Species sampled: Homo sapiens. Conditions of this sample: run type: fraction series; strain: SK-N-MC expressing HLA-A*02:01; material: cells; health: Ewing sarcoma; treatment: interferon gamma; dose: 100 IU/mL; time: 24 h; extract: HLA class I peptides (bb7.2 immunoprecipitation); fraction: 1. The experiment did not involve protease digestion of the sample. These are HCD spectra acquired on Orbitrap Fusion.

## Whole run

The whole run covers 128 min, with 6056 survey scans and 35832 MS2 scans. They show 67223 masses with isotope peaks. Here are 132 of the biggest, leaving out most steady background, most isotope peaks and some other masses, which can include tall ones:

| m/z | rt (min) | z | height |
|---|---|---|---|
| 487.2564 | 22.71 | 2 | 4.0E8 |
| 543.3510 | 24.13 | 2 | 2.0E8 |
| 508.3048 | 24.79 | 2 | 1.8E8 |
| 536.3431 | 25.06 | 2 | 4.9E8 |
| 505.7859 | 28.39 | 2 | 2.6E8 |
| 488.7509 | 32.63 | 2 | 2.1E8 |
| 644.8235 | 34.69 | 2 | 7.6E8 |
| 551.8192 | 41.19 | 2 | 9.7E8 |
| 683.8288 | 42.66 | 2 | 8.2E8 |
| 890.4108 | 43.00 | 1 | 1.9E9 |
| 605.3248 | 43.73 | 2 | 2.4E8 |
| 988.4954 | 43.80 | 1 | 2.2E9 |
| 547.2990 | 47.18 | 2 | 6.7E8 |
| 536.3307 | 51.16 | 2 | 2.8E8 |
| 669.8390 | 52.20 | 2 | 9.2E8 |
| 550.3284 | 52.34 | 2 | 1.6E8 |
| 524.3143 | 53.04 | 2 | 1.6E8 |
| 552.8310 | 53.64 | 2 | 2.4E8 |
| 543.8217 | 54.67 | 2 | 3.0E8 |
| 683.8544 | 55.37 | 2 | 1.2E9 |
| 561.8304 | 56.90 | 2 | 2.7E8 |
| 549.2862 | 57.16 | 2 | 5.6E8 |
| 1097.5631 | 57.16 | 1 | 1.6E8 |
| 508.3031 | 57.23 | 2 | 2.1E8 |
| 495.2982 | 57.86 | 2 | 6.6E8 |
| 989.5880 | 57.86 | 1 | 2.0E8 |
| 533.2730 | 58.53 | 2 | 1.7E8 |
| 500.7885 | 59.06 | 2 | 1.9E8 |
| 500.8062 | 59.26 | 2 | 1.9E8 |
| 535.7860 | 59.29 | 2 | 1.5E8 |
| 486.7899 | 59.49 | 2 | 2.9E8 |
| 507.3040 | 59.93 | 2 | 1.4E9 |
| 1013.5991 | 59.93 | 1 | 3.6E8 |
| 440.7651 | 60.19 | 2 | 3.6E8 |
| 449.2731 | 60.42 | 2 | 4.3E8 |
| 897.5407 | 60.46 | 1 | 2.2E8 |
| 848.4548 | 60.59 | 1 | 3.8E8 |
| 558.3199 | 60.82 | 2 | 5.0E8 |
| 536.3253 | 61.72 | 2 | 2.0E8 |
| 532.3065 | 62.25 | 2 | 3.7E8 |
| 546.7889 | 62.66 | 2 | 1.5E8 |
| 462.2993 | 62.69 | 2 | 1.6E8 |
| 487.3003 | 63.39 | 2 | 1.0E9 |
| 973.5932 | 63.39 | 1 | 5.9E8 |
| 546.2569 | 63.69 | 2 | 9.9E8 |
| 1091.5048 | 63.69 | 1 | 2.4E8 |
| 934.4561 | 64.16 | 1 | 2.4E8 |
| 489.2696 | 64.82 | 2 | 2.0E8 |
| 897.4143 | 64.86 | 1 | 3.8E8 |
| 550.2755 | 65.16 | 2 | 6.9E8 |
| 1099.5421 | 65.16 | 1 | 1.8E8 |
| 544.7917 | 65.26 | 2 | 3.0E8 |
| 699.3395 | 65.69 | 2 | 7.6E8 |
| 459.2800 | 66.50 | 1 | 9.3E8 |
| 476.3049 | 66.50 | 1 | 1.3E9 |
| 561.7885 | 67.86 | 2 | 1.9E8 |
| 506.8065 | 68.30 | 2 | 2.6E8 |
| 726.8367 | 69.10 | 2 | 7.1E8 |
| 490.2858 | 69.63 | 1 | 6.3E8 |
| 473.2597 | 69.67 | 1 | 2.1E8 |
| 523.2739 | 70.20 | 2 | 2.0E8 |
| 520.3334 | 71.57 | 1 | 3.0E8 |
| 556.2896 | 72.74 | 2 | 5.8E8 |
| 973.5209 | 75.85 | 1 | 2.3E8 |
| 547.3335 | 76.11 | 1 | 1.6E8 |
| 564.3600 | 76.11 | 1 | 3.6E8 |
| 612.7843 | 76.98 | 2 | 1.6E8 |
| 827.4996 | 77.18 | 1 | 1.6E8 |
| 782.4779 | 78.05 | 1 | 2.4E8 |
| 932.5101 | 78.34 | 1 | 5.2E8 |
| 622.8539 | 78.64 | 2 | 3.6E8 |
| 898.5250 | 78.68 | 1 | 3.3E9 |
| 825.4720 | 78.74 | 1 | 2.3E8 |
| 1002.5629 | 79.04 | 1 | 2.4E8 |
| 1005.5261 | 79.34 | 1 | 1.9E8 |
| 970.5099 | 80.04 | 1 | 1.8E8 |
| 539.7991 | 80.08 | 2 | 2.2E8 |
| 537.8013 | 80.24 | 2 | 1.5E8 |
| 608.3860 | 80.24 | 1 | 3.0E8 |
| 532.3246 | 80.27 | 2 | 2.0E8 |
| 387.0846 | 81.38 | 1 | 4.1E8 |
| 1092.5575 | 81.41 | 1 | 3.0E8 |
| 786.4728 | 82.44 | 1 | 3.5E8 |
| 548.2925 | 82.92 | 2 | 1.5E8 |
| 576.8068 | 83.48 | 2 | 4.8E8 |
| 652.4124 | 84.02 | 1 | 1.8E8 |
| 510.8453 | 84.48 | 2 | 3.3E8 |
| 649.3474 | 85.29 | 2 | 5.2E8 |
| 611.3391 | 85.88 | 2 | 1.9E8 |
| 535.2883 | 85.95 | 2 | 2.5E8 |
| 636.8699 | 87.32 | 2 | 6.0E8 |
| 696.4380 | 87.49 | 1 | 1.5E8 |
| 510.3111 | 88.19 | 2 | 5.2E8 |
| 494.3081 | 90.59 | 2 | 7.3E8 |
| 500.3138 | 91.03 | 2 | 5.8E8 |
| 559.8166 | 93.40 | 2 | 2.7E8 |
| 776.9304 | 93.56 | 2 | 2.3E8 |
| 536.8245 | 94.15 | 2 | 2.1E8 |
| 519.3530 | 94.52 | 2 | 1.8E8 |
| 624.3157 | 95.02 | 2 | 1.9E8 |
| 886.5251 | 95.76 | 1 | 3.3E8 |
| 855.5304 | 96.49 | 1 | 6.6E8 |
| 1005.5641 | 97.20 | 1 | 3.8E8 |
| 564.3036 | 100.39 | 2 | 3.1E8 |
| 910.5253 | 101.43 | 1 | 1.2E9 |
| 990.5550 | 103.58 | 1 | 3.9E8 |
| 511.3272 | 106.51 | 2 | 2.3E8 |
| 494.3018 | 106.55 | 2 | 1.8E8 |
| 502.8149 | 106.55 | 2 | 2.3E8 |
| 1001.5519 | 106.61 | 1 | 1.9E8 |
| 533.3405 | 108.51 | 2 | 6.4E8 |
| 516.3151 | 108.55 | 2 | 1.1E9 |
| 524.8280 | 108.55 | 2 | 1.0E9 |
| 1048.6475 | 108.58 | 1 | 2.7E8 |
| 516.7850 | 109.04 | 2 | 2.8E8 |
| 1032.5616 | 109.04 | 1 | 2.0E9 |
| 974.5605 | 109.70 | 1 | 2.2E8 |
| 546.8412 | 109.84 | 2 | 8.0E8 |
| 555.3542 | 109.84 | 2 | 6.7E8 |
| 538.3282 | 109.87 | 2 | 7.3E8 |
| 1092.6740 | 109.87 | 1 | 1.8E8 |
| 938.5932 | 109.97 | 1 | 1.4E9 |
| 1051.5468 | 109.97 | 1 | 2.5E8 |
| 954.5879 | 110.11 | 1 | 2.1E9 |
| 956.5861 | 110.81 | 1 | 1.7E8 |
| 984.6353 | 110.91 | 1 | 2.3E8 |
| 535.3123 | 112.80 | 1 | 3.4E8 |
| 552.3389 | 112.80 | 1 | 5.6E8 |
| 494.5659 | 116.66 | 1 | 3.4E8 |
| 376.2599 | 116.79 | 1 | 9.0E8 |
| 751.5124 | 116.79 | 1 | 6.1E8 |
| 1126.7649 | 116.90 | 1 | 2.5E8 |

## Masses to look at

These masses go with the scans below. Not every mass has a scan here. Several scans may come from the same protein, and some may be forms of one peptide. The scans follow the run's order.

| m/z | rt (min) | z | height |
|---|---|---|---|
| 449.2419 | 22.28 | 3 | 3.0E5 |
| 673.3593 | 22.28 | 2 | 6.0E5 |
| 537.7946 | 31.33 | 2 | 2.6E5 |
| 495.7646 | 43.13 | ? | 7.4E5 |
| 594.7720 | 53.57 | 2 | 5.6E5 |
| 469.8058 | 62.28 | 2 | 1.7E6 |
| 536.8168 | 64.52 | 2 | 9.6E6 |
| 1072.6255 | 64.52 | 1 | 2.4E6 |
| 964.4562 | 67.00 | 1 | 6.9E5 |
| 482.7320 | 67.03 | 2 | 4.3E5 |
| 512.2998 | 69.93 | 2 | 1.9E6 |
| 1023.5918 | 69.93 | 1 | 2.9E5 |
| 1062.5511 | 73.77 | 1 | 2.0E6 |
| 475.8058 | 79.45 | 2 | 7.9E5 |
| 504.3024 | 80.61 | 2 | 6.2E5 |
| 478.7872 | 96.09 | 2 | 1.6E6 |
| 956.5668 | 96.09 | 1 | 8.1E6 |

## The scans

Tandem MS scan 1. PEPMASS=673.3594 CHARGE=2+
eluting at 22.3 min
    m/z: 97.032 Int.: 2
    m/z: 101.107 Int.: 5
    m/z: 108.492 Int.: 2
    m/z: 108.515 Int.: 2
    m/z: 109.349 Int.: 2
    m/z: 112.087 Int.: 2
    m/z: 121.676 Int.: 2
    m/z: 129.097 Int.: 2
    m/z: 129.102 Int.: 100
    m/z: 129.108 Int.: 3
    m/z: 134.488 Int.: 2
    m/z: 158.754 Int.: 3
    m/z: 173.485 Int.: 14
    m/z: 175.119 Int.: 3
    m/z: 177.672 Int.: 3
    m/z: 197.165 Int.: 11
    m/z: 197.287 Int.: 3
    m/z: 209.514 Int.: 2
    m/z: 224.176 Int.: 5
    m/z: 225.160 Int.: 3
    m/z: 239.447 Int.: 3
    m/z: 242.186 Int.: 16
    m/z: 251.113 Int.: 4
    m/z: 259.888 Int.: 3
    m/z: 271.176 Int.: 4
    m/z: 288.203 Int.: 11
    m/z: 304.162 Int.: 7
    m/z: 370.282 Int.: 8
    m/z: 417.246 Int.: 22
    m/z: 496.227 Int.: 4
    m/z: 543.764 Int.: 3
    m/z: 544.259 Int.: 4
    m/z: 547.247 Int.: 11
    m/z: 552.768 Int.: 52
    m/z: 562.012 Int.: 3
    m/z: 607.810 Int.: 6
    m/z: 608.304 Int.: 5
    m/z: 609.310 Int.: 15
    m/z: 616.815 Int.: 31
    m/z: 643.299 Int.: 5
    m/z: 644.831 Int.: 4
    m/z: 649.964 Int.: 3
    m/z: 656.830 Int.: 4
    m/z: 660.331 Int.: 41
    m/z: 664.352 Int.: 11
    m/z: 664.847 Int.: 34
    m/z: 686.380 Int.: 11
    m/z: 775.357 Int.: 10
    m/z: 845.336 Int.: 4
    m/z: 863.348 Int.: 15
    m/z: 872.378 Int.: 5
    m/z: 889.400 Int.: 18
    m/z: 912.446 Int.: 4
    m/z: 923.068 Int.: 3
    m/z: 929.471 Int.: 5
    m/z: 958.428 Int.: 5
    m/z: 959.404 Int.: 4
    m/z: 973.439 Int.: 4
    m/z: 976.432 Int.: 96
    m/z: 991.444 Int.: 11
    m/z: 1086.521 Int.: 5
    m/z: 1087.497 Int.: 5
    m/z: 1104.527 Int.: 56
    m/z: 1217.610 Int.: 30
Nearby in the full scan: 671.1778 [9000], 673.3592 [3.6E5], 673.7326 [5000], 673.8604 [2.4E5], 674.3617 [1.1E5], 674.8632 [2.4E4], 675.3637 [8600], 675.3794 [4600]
Suggested sequence: KLKSNDNEERL
Certainty: 99%
From: Sister chromatid cohesion protein PDS5 homolog B (PDS5B, Q9NTI5)
Labelled peaks: 288.203 y2, 417.246 y3, 660.331 y5, 775.357 y6, 889.400 y7, 976.432 y8, 1104.527 y9, 552.768 y9++, 1217.610 y10, 609.310 y10++, 242.186 b2, 370.282 b3, 686.380 b6, 929.471 b8, 607.810 b10++, 271.176 y2-NH3, 643.299 y5-NH3, 872.378 y7-NH3, 958.428 y8-H2O, 959.404 y8-NH3, 1086.521 y9-H2O, 1087.497 y9-NH3, 543.764 y9-H2O++, 544.259 y9-NH3++, 224.176 b2-H2O, 225.160 b2-NH3, 912.446 b8-NH3, 101.107 a1, 664.352 p-H2O++, 664.847 p-NH3++, 112.087 imm R-NH3

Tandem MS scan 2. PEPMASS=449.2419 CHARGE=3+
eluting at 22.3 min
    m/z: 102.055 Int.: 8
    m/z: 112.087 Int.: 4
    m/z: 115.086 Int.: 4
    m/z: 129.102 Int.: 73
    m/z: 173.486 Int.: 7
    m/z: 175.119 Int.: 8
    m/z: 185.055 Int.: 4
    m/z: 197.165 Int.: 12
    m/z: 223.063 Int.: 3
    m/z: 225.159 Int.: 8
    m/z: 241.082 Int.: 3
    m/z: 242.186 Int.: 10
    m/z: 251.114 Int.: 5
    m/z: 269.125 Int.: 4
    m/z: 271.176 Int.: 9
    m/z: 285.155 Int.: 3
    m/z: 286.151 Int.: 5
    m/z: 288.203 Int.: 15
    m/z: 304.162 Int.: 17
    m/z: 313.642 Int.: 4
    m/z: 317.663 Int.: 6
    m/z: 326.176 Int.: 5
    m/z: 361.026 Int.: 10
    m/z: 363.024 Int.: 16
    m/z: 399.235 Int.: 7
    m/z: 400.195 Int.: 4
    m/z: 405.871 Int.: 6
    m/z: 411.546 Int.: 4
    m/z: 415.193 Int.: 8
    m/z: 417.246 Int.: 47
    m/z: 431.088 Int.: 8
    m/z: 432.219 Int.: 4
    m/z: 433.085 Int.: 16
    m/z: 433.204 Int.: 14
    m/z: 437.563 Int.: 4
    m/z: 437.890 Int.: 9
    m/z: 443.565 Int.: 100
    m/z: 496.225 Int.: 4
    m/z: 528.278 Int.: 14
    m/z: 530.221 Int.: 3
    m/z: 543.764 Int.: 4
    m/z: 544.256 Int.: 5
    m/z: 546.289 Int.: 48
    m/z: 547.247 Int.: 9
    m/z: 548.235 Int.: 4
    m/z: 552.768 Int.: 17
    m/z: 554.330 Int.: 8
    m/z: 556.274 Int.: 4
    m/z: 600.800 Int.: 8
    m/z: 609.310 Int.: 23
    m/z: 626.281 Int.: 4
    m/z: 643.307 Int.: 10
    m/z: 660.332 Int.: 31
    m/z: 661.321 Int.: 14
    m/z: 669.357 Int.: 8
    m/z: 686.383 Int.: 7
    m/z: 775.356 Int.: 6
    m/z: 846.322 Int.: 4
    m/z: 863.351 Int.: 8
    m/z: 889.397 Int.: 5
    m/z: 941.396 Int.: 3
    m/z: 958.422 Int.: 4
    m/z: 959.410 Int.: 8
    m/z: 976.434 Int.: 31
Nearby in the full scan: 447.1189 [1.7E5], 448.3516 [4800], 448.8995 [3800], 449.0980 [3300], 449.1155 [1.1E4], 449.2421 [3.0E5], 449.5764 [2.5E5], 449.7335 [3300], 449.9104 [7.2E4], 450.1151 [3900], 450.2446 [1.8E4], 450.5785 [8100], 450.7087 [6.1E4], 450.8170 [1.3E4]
The same neutral mass as scan 1, in a different charge state and at about the same time. Shared peaks include that scan's y2, y3, y5, y6, y7, y8, y9++ and y10++.
Suggested sequence: KLKSNDNEERL
Certainty: 99%
From: Sister chromatid cohesion protein PDS5 homolog B (PDS5B, Q9NTI5)
Labelled peaks: 288.203 y2, 417.246 y3, 546.289 y4, 660.332 y5, 775.356 y6, 889.397 y7, 976.434 y8, 552.768 y9++, 609.310 y10++, 242.186 b2, 686.383 b6, 271.176 y2-NH3, 399.235 y3-H2O, 528.278 y4-H2O, 643.307 y5-NH3, 958.422 y8-H2O, 959.410 y8-NH3, 543.764 y9-H2O++, 544.256 y9-NH3++, 600.800 y10-NH3++, 225.159 b2-NH3, 554.330 b5-NH3, 669.357 b6-NH3, 443.565 p-NH3+++, 286.151 int. ER, 415.193 int. EER, 102.055 imm E, 112.087 imm R-NH3

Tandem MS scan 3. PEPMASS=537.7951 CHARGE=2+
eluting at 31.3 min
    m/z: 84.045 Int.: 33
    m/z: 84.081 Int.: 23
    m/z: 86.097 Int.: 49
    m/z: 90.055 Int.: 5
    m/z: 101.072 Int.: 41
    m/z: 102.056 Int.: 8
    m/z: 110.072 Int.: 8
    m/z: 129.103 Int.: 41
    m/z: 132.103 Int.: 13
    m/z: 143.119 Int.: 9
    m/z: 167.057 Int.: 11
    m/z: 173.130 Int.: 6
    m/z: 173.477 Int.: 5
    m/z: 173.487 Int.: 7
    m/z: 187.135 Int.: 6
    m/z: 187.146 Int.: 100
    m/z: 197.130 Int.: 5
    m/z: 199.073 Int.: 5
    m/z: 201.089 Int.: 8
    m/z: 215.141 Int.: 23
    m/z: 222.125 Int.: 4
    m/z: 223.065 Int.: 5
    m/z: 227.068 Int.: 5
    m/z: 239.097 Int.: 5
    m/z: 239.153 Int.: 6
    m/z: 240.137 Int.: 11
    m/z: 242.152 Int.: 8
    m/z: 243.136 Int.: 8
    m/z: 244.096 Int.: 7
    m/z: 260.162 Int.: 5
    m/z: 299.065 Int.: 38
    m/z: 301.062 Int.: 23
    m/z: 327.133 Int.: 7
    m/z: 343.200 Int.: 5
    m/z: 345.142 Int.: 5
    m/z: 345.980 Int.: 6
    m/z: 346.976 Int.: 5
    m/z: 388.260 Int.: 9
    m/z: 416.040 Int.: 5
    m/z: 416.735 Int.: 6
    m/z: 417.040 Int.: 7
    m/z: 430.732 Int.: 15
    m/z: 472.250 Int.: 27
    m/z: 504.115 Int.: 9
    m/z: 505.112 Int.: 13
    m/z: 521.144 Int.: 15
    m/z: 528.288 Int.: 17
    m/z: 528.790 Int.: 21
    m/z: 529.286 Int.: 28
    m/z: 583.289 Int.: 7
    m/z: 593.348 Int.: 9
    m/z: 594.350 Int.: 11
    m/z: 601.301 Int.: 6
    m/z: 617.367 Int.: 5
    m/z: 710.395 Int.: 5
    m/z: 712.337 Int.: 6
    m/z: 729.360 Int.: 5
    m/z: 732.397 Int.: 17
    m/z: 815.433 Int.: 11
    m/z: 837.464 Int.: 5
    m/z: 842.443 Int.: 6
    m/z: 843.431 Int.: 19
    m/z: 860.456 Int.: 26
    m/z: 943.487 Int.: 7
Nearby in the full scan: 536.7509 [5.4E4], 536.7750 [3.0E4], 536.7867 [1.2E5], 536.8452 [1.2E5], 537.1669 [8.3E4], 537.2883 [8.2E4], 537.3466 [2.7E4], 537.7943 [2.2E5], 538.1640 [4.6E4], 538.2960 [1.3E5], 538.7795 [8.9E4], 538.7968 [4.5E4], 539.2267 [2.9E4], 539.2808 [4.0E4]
Suggested sequence: TLQDTQKQL
Certainty: 99%
From: Protein bicaudal D homolog 2 (BICD2, Q8TD16)
Labelled peaks: 132.103 y1, 260.162 y2, 388.260 y3, 617.367 y5, 732.397 y6, 860.456 y7, 430.732 y7++, 215.141 b2, 343.200 b3, 815.433 b7, 943.487 b8, 472.250 b8++, 242.152 y2-H2O, 243.136 y2-NH3, 842.443 y7-H2O, 843.431 y7-NH3, 197.130 b2-H2O, 187.146 a2, 528.790 p-H2O++, 529.286 p-NH3++, 244.096 int. QD, 327.133 int. QDT-H2O, 345.142 int. QDT, 84.045 imm Q-NH3, 84.081 imm K-NH3, 86.097 imm L/I, 101.072 imm Q

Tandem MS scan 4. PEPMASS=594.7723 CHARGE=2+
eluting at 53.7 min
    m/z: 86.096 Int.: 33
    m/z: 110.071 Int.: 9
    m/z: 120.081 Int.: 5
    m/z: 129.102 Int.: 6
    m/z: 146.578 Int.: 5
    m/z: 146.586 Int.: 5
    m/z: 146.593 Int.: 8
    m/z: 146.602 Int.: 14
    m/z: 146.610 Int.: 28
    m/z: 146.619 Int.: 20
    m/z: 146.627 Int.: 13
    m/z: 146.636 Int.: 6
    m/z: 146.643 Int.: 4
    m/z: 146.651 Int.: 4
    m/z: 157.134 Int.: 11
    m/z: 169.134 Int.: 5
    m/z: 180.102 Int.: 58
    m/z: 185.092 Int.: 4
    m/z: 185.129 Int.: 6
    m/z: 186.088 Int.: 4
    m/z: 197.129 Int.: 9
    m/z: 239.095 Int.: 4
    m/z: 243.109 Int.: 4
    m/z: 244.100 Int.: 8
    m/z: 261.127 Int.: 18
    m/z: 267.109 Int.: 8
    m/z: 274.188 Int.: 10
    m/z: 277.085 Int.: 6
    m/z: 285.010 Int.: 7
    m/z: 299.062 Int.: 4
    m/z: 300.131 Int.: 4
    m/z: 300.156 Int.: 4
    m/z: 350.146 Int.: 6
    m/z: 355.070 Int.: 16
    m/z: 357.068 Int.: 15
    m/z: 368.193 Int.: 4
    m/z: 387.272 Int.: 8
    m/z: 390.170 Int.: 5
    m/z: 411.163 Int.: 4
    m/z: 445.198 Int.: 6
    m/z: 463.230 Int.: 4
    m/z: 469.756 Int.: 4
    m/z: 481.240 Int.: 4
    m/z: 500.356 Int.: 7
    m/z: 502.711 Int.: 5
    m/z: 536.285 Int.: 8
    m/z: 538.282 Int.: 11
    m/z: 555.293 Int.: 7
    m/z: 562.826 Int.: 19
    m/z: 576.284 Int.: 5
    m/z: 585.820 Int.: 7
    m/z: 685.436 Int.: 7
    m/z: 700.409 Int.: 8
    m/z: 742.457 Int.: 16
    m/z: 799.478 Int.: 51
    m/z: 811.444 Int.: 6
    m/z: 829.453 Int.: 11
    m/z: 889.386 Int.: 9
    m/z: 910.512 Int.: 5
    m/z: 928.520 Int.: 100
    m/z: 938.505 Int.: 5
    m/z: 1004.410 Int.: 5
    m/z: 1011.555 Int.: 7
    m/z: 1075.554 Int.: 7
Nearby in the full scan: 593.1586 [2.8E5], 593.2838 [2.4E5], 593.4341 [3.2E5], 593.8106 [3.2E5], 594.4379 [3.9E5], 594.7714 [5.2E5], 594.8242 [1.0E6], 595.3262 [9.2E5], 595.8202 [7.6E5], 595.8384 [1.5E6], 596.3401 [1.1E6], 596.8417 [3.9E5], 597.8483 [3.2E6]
Suggested sequence: AIDPFGHSPTM(ox)
Certainty: 60%
From: Alpha-mannosidase 2 (MAN2A1, Q16706), if the peptide is right
Labelled peaks: 889.386 y8, 445.198 y8++, 1004.410 y9, 502.711 y9++, 185.129 b2, 300.156 b3, 157.134 a2, 86.096 imm L/I, 110.071 imm H, 120.081 imm F
Apparently also in the isolation window: IM(ox)EGGGQILRV, 2+, precursor 594.83. Ions: 261.127 b2, 274.188 y2, 387.272 y3, 390.170 b3, 500.356 y4, 685.436 y6, 742.457 y7, 799.478 y8, 928.520 y9, 1075.554 y10

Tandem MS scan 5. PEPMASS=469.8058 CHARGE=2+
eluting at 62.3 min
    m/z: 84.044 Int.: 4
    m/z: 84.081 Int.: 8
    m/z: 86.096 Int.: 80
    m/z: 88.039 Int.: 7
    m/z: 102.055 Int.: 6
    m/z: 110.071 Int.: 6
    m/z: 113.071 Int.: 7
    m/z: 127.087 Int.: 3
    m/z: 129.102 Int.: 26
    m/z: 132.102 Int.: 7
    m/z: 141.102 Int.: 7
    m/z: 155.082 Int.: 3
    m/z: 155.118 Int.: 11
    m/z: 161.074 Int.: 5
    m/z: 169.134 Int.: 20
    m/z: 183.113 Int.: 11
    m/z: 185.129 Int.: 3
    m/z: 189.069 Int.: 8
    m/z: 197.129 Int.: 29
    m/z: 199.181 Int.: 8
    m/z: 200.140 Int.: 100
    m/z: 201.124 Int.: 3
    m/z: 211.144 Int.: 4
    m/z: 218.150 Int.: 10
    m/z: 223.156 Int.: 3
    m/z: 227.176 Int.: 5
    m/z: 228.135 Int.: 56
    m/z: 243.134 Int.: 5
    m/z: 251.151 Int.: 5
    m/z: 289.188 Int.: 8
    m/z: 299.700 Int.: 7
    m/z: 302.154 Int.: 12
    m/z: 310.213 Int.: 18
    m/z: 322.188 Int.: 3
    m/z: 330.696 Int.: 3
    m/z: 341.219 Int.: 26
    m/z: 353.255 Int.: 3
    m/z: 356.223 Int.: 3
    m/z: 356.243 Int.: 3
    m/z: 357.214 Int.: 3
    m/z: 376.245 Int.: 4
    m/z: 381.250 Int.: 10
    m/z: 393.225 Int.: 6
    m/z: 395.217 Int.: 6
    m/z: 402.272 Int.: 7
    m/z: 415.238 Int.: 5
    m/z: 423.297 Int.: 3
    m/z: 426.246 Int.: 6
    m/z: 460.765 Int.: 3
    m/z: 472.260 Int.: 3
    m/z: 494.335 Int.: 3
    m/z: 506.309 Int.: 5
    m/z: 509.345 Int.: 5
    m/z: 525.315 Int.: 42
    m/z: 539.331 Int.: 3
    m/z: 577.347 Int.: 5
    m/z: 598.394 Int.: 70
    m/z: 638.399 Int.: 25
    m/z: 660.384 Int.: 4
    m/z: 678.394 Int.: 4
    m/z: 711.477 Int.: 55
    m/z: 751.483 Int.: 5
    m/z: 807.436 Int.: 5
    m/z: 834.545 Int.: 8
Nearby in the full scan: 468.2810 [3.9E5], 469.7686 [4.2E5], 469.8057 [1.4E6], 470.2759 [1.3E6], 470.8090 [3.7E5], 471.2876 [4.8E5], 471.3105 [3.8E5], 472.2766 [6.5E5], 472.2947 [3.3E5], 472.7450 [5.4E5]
Suggested sequence: NIIPVIAKA
Certainty: 99%
From: Septin-10 (SEPTIN10, Q9P0V9) (or a close relative)
Labelled peaks: 218.150 y2, 289.188 y3, 402.272 y4, 598.394 y6, 299.700 y6++, 711.477 y7, 356.243 y7++, 228.135 b2, 341.219 b3, 201.124 y2-NH3, 200.140 a2, 169.134 int. PV-CO, 185.129 int. IA, 197.129 int. PV, 199.181 int. II-CO, 211.144 int. IP, 227.176 int. II, 310.213 int. IPV, 381.250 int. PVIA, 423.297 int. IIPV, 509.345 int. PVIAK, 84.081 imm K-NH3, 86.096 imm L/I

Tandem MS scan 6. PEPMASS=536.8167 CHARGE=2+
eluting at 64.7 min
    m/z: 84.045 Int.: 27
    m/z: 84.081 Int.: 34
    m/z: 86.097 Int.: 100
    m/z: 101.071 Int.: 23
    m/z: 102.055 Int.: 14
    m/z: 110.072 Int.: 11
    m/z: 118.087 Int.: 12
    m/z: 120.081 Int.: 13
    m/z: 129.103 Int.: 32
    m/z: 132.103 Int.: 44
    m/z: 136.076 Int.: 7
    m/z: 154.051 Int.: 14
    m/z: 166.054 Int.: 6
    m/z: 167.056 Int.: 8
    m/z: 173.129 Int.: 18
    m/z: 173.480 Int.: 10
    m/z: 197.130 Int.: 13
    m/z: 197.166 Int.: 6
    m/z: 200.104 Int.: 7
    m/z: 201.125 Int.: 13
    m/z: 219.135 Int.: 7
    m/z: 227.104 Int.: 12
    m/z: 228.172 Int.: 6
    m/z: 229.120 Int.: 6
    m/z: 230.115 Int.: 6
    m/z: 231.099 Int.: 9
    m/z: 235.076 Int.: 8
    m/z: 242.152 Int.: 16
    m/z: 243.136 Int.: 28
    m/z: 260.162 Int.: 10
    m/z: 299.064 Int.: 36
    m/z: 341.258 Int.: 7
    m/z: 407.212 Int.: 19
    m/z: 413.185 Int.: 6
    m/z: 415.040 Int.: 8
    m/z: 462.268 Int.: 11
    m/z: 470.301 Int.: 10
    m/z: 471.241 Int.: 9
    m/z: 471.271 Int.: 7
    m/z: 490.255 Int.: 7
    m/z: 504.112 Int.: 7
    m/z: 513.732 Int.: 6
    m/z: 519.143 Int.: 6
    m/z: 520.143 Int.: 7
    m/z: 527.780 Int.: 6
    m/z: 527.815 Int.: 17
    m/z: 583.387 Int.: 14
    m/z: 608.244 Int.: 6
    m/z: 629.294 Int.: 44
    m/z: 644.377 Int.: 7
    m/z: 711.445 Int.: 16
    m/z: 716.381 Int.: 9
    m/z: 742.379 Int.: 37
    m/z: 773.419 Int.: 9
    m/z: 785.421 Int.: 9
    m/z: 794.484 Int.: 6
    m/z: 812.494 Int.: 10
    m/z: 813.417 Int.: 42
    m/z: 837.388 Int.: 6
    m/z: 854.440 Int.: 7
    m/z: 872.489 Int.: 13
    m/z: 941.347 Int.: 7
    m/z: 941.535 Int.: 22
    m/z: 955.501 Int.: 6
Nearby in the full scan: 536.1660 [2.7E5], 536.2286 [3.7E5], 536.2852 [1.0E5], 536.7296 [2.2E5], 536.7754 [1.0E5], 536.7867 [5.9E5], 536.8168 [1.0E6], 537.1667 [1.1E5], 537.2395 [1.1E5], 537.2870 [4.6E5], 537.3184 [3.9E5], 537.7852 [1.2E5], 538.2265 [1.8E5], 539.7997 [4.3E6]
Suggested sequence: KVLELQTEL
Certainty: 99%
From: Protein bicaudal D homolog 2 (BICD2, Q8TD16)
Labelled peaks: 132.103 y1, 490.255 y4, 228.172 b2, 341.258 b3, 470.301 b4, 583.387 b5, 711.445 b6, 812.494 b7, 941.535 b8, 471.271 b8++, 243.136 y2-H2O, 794.484 b7-H2O, 462.268 b8-H2O++, 527.815 p-H2O++, 84.045 imm E-H2O, 84.081 imm K-NH3, 86.097 imm L/I, 101.071 imm Q, 102.055 imm E

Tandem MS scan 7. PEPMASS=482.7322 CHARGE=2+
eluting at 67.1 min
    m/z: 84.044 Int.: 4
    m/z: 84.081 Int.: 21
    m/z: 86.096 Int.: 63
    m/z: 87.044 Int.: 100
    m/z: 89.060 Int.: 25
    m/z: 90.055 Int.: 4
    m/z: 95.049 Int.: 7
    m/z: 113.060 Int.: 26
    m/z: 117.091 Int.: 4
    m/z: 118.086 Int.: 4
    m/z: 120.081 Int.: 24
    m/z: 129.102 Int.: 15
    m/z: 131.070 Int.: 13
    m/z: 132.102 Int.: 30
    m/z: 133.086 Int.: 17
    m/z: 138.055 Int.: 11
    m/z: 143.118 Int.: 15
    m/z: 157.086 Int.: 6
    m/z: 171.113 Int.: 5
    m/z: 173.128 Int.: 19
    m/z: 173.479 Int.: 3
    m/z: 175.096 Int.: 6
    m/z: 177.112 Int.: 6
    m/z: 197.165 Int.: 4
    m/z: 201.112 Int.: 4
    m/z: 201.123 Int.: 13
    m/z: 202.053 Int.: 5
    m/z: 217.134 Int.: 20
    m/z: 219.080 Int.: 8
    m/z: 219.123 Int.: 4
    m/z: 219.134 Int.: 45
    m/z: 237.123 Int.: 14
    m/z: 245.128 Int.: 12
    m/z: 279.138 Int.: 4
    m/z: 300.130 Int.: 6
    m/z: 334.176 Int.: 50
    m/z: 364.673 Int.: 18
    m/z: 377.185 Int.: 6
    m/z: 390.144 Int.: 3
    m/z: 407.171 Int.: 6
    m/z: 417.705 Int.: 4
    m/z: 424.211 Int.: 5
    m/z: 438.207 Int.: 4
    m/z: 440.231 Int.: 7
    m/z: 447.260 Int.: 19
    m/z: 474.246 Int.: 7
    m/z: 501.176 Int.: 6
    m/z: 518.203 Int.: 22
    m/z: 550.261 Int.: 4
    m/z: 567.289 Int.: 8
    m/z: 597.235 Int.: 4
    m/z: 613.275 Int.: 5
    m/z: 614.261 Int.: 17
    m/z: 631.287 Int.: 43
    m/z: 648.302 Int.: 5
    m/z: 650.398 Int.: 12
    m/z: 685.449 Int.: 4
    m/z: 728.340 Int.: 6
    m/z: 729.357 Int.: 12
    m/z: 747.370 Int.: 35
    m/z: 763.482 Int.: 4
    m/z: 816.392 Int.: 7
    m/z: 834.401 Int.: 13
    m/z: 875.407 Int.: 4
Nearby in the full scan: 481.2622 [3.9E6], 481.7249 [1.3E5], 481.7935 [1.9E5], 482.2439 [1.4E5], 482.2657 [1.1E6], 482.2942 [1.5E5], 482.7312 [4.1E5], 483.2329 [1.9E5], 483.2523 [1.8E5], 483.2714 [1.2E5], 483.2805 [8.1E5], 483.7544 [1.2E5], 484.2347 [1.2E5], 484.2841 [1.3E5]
Suggested sequence: AM(ox)NGQLPFA
Certainty: 99%
From: Septin-10 (SEPTIN10, Q9P0V9)
Labelled peaks: 90.055 y1, 237.123 y2, 334.176 y3, 447.260 y4, 219.080 b2, 390.144 b4, 518.203 b5, 631.287 b6, 728.340 b7, 875.407 b8, 729.357 y7-NH3, 501.176 b5-NH3, 567.289 b6-CH4SO, 613.275 b6-H2O, 614.261 b6-NH3, 300.130 int. NGQ, 84.044 imm Q-NH3, 86.096 imm L/I, 120.081 imm F

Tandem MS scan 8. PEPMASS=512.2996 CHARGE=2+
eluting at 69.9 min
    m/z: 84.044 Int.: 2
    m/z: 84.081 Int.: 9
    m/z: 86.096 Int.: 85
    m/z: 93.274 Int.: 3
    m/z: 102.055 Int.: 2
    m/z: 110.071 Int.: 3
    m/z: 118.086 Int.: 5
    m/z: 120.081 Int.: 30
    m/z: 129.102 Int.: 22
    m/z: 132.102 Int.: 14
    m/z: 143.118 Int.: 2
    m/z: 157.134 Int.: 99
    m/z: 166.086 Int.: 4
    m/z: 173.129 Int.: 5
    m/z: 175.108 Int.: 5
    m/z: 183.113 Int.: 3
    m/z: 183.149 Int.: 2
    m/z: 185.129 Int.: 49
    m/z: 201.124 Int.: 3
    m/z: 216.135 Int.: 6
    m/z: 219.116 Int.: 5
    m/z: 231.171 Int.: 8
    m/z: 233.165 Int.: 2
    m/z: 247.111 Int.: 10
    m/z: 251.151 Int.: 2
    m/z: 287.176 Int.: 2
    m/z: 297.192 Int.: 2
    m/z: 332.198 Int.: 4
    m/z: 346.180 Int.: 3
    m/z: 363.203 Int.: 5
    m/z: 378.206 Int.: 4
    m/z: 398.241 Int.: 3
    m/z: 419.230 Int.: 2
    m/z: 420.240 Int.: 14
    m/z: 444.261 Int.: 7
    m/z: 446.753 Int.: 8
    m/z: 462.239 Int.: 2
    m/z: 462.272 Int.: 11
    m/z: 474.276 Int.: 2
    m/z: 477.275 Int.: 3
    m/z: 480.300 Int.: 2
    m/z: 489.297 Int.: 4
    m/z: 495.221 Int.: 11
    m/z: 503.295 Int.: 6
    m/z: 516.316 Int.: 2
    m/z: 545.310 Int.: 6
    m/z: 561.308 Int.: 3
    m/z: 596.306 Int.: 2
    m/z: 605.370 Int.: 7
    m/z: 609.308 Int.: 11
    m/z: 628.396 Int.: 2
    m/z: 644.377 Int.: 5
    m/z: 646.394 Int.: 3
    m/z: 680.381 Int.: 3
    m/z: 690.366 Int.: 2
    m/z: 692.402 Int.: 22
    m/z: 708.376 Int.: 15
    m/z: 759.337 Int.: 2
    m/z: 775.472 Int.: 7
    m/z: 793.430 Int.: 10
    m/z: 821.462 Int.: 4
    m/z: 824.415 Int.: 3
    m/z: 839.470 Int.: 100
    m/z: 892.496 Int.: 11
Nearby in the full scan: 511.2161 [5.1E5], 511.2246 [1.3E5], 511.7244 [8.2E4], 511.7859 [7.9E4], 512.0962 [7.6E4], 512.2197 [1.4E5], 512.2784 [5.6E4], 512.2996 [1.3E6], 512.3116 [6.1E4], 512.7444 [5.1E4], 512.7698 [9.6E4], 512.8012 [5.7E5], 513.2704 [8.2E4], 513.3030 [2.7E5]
Suggested sequence: AIFSKVM(ox)VI
Certainty: 99%
From: Sister chromatid cohesion protein PDS5 homolog B (PDS5B, Q9NTI5)
Labelled peaks: 132.102 y1, 231.171 y2, 378.206 y3, 477.275 y4, 605.370 y5, 692.402 y6, 839.470 y7, 420.240 y7++, 185.129 b2, 332.198 b3, 419.230 b4, 646.394 b6, 793.430 b7, 892.496 b8, 446.753 b8++, 775.472 y7-CH4SO, 821.462 y7-H2O, 157.134 a2, 480.300 p-CH4SO++, 503.295 p-H2O++, 216.135 int. SK, 219.116 int. VM(ox)-CO, 247.111 int. VM(ox), 346.180 int. VM(ox)V, 363.203 int. FSK, 462.239 int. SKVM(ox), 462.272 int. FSKV, 474.276 int. KVM(ox)V, 84.081 imm K-NH3, 86.096 imm L/I, 120.081 imm F

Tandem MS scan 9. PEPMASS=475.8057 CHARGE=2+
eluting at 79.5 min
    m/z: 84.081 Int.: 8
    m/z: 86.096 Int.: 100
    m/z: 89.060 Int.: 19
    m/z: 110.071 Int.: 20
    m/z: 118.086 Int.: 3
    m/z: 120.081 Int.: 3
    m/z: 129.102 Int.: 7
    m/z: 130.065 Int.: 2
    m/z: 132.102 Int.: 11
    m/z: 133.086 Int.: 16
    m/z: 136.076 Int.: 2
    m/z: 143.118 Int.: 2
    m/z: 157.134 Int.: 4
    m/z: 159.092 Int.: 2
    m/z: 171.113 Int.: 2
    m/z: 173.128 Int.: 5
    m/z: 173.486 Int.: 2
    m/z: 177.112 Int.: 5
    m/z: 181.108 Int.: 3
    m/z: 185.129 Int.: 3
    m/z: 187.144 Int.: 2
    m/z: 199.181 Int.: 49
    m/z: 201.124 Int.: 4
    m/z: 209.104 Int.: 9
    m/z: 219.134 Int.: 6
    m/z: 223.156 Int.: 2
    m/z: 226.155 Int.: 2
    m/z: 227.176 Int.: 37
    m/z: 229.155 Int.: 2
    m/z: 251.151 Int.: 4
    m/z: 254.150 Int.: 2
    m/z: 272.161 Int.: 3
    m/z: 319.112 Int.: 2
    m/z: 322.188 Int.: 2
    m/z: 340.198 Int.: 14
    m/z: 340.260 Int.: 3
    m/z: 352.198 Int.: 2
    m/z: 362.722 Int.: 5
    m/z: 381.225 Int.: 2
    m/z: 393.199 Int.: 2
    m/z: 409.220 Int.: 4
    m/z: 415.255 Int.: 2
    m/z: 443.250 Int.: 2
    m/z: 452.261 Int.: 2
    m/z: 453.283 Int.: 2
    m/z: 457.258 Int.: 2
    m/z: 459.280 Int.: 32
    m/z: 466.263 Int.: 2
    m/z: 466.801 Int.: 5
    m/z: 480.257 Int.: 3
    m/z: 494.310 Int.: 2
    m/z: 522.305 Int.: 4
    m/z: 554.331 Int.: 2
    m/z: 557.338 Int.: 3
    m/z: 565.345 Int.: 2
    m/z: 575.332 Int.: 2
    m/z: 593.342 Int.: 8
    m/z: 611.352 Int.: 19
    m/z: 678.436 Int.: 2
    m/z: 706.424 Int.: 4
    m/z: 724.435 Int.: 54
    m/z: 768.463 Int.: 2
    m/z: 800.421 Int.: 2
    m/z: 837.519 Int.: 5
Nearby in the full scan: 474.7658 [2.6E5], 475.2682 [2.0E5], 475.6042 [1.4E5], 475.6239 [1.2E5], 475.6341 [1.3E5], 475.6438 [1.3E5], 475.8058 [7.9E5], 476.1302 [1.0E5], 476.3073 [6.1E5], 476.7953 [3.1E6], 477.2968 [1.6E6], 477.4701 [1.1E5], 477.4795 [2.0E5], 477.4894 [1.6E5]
Suggested sequence: LLLGTIHAL
Certainty: 99%
From: STEAP1 protein (STEAP1, Q9UHE8)
Labelled peaks: 132.102 y1, 340.198 y3, 453.283 y4, 554.331 y5, 611.352 y6, 724.435 y7, 362.722 y7++, 837.519 y8, 227.176 b2, 340.260 b3, 185.129 y2-H2O, 322.188 y3-H2O, 593.342 y6-H2O, 706.424 y7-H2O, 199.181 a2, 466.801 p-H2O++, 143.118 int. LG-CO, 171.113 int. LG, 181.108 int. HA-CO, 209.104 int. HA, 223.156 int. IH-CO, 251.151 int. IH, 254.150 int. LGT-H2O, 272.161 int. LGT, 352.198 int. TIH, 409.220 int. GTIH, 86.096 imm L/I, 110.071 imm H

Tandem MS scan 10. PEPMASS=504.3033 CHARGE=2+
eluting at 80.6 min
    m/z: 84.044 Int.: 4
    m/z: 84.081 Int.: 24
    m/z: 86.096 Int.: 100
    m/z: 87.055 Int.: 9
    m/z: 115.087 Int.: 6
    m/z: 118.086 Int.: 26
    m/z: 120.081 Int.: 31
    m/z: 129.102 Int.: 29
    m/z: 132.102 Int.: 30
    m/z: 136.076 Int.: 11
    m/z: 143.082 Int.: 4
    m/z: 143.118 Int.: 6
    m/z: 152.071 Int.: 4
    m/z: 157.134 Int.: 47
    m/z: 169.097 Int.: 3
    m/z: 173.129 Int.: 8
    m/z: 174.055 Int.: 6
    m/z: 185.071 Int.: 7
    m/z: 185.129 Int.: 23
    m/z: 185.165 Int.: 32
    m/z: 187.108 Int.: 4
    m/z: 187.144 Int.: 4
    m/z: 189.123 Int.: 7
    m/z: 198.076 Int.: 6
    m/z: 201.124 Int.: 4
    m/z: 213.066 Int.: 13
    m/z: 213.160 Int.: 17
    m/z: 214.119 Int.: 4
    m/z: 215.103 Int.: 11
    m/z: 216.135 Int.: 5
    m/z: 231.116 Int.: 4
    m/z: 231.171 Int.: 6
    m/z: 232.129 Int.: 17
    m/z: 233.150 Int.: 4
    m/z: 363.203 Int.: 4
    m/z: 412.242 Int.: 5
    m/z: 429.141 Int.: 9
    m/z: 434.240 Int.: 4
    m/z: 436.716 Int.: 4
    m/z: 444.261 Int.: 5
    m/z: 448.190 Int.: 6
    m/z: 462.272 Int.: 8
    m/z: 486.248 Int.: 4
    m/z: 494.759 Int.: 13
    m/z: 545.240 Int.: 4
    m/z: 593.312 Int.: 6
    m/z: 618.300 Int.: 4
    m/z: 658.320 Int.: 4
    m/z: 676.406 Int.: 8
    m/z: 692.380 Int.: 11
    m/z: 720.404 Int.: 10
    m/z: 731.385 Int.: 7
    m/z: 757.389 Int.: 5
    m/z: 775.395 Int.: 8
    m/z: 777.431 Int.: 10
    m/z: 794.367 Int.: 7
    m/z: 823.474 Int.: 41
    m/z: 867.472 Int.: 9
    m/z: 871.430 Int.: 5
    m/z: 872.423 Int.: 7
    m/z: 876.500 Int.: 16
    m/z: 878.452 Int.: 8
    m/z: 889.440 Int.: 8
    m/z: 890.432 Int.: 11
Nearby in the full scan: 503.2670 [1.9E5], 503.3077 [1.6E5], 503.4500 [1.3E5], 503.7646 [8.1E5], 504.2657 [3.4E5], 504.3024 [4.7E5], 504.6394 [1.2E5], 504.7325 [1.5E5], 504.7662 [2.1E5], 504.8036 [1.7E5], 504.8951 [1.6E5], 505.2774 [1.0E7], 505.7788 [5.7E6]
Compared with scan 8, the neutral mass is about 15.99 Da lighter. Shared peaks include scan 8's b2, y1 and y2. Shifted by that mass, divided by the ion's charge: scan 8's b7 to 777.431, b8 to 876.500, y6 to 676.406, y7 to 823.474, y7++ to 412.242.
Suggested sequence: AIFSKVMVI
Certainty: 95%
From: Sister chromatid cohesion protein PDS5 homolog B (PDS5B, Q9NTI5)
Labelled peaks: 132.102 y1, 231.171 y2, 676.406 y6, 823.474 y7, 412.242 y7++, 185.129 b2, 777.431 b7, 876.500 b8, 213.160 y2-H2O, 157.134 a2, 216.135 int. SK, 231.116 int. VM, 363.203 int. FSK, 462.272 int. FSKV, 84.081 imm K-NH3, 86.096 imm L/I, 120.081 imm F
Apparently also in the isolation window: AAFGRDLFL, 2+, precursor 505.28. Ions: 143.082 b2, 618.300 b6, 720.404 y6, 731.385 b7, 867.472 y7, 878.452 b8

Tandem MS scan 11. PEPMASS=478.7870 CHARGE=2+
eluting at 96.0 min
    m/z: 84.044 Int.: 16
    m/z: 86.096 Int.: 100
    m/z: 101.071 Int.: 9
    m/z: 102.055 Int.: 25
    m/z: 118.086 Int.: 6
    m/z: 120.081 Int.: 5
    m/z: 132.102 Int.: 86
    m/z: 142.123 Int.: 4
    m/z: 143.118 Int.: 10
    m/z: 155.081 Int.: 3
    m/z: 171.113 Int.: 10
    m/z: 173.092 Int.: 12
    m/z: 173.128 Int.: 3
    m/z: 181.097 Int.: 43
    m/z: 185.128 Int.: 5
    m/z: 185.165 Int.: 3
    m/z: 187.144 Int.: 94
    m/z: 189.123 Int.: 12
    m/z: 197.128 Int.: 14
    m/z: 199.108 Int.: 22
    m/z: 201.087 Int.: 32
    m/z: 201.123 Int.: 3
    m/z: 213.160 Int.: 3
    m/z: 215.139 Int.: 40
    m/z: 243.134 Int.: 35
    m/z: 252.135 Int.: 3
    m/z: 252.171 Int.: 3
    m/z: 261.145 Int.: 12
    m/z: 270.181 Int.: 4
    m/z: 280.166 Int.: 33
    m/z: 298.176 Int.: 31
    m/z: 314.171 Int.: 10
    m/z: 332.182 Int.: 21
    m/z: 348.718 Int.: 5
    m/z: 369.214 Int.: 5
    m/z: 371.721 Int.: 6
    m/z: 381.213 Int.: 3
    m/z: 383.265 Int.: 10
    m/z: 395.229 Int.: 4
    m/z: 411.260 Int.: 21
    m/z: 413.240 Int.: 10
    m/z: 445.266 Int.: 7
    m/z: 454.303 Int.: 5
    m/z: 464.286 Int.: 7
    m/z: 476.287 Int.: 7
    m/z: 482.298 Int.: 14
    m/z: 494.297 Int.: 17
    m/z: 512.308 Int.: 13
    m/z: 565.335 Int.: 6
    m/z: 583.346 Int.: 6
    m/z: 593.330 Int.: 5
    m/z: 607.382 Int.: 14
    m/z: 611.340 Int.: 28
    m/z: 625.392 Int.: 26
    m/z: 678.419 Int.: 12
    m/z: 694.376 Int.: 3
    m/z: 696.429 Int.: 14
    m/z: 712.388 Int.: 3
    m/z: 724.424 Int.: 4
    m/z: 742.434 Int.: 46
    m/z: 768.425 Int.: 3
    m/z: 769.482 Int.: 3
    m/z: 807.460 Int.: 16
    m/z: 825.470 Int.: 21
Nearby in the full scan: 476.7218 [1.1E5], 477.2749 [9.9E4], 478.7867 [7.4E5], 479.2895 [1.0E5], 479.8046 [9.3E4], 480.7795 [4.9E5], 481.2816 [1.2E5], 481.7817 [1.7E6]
Suggested sequence: TLPTVIAEL
Certainty: 99%
From: GPI ethanolamine phosphate transferase 3, catalytic subunit (PIGO, Q8TEQ8)
Labelled peaks: 132.102 y1, 261.145 y2, 332.182 y3, 445.266 y4, 742.434 y7, 215.139 b2, 413.240 b4, 512.308 b5, 625.392 b6, 696.429 b7, 825.470 b8, 243.134 y2-H2O, 314.171 y3-H2O, 724.424 y7-H2O, 197.128 b2-H2O, 395.229 b4-H2O, 494.297 b5-H2O, 607.382 b6-H2O, 678.419 b7-H2O, 807.460 b8-H2O, 187.144 a2, 171.113 int. PT-CO, 173.092 int. AE-CO, 173.128 int. TV-CO, 181.097 int. PT-H2O, 185.128 int. IA, 185.165 int. VI-CO, 199.108 int. PT, 201.087 int. AE, 201.123 int. TV, 213.160 int. VI, 280.166 int. PTV-H2O, 298.176 int. PTV, 411.260 int. LPTV, 482.298 int. PTVIA, 611.340 int. PTVIAE, 84.044 imm E-H2O, 86.096 imm L/I, 102.055 imm E

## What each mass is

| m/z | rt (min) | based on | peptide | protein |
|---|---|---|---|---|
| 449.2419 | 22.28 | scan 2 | KLKSNDNEERL | PDS5B |
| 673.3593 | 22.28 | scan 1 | KLKSNDNEERL | PDS5B |
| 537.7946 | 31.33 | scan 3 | TLQDTQKQL | BICD2 |
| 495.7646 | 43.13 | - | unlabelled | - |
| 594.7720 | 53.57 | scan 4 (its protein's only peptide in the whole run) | AIDPFGHSPTM(ox) (uncertain) | MAN2A1, if the peptide is right (rests on one peptide) |
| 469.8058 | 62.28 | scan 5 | NIIPVIAKA | SEPTIN10 (or a close relative) |
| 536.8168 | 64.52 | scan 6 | KVLELQTEL | BICD2 |
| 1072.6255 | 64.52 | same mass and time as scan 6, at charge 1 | KVLELQTEL | BICD2 |
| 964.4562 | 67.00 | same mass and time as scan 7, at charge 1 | AM(ox)NGQLPFA | SEPTIN10 |
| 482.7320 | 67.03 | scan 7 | AM(ox)NGQLPFA | SEPTIN10 |
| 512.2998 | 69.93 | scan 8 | AIFSKVM(ox)VI | PDS5B |
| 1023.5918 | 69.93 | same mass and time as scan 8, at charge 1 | AIFSKVM(ox)VI | PDS5B |
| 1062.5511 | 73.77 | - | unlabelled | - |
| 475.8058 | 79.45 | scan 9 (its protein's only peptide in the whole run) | LLLGTIHAL | STEAP1 (rests on one peptide) |
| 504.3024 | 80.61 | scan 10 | AIFSKVMVI | PDS5B |
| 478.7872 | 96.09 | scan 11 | TLPTVIAEL | PIGO |
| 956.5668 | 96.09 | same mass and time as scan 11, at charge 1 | TLPTVIAEL | PIGO |

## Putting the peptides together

- Scans 1, 2, 8 and 10: 2 peptides of Sister chromatid cohesion protein PDS5 homolog B (PDS5B, Q9NTI5). These scans cover residues 280-290 and 524-532 of its 1447 residues.
- Scans 3 and 6: 2 peptides of Protein bicaudal D homolog 2 (BICD2, Q8TD16). These scans cover residues 117-125 and 365-373 of its 824 residues.
- Scans 5 and 7: 2 peptides of Septin-10 (SEPTIN10, Q9P0V9). These scans cover residues 202-210 and 252-260 of its 454 residues. 1 of the peptides could also come from a close relative.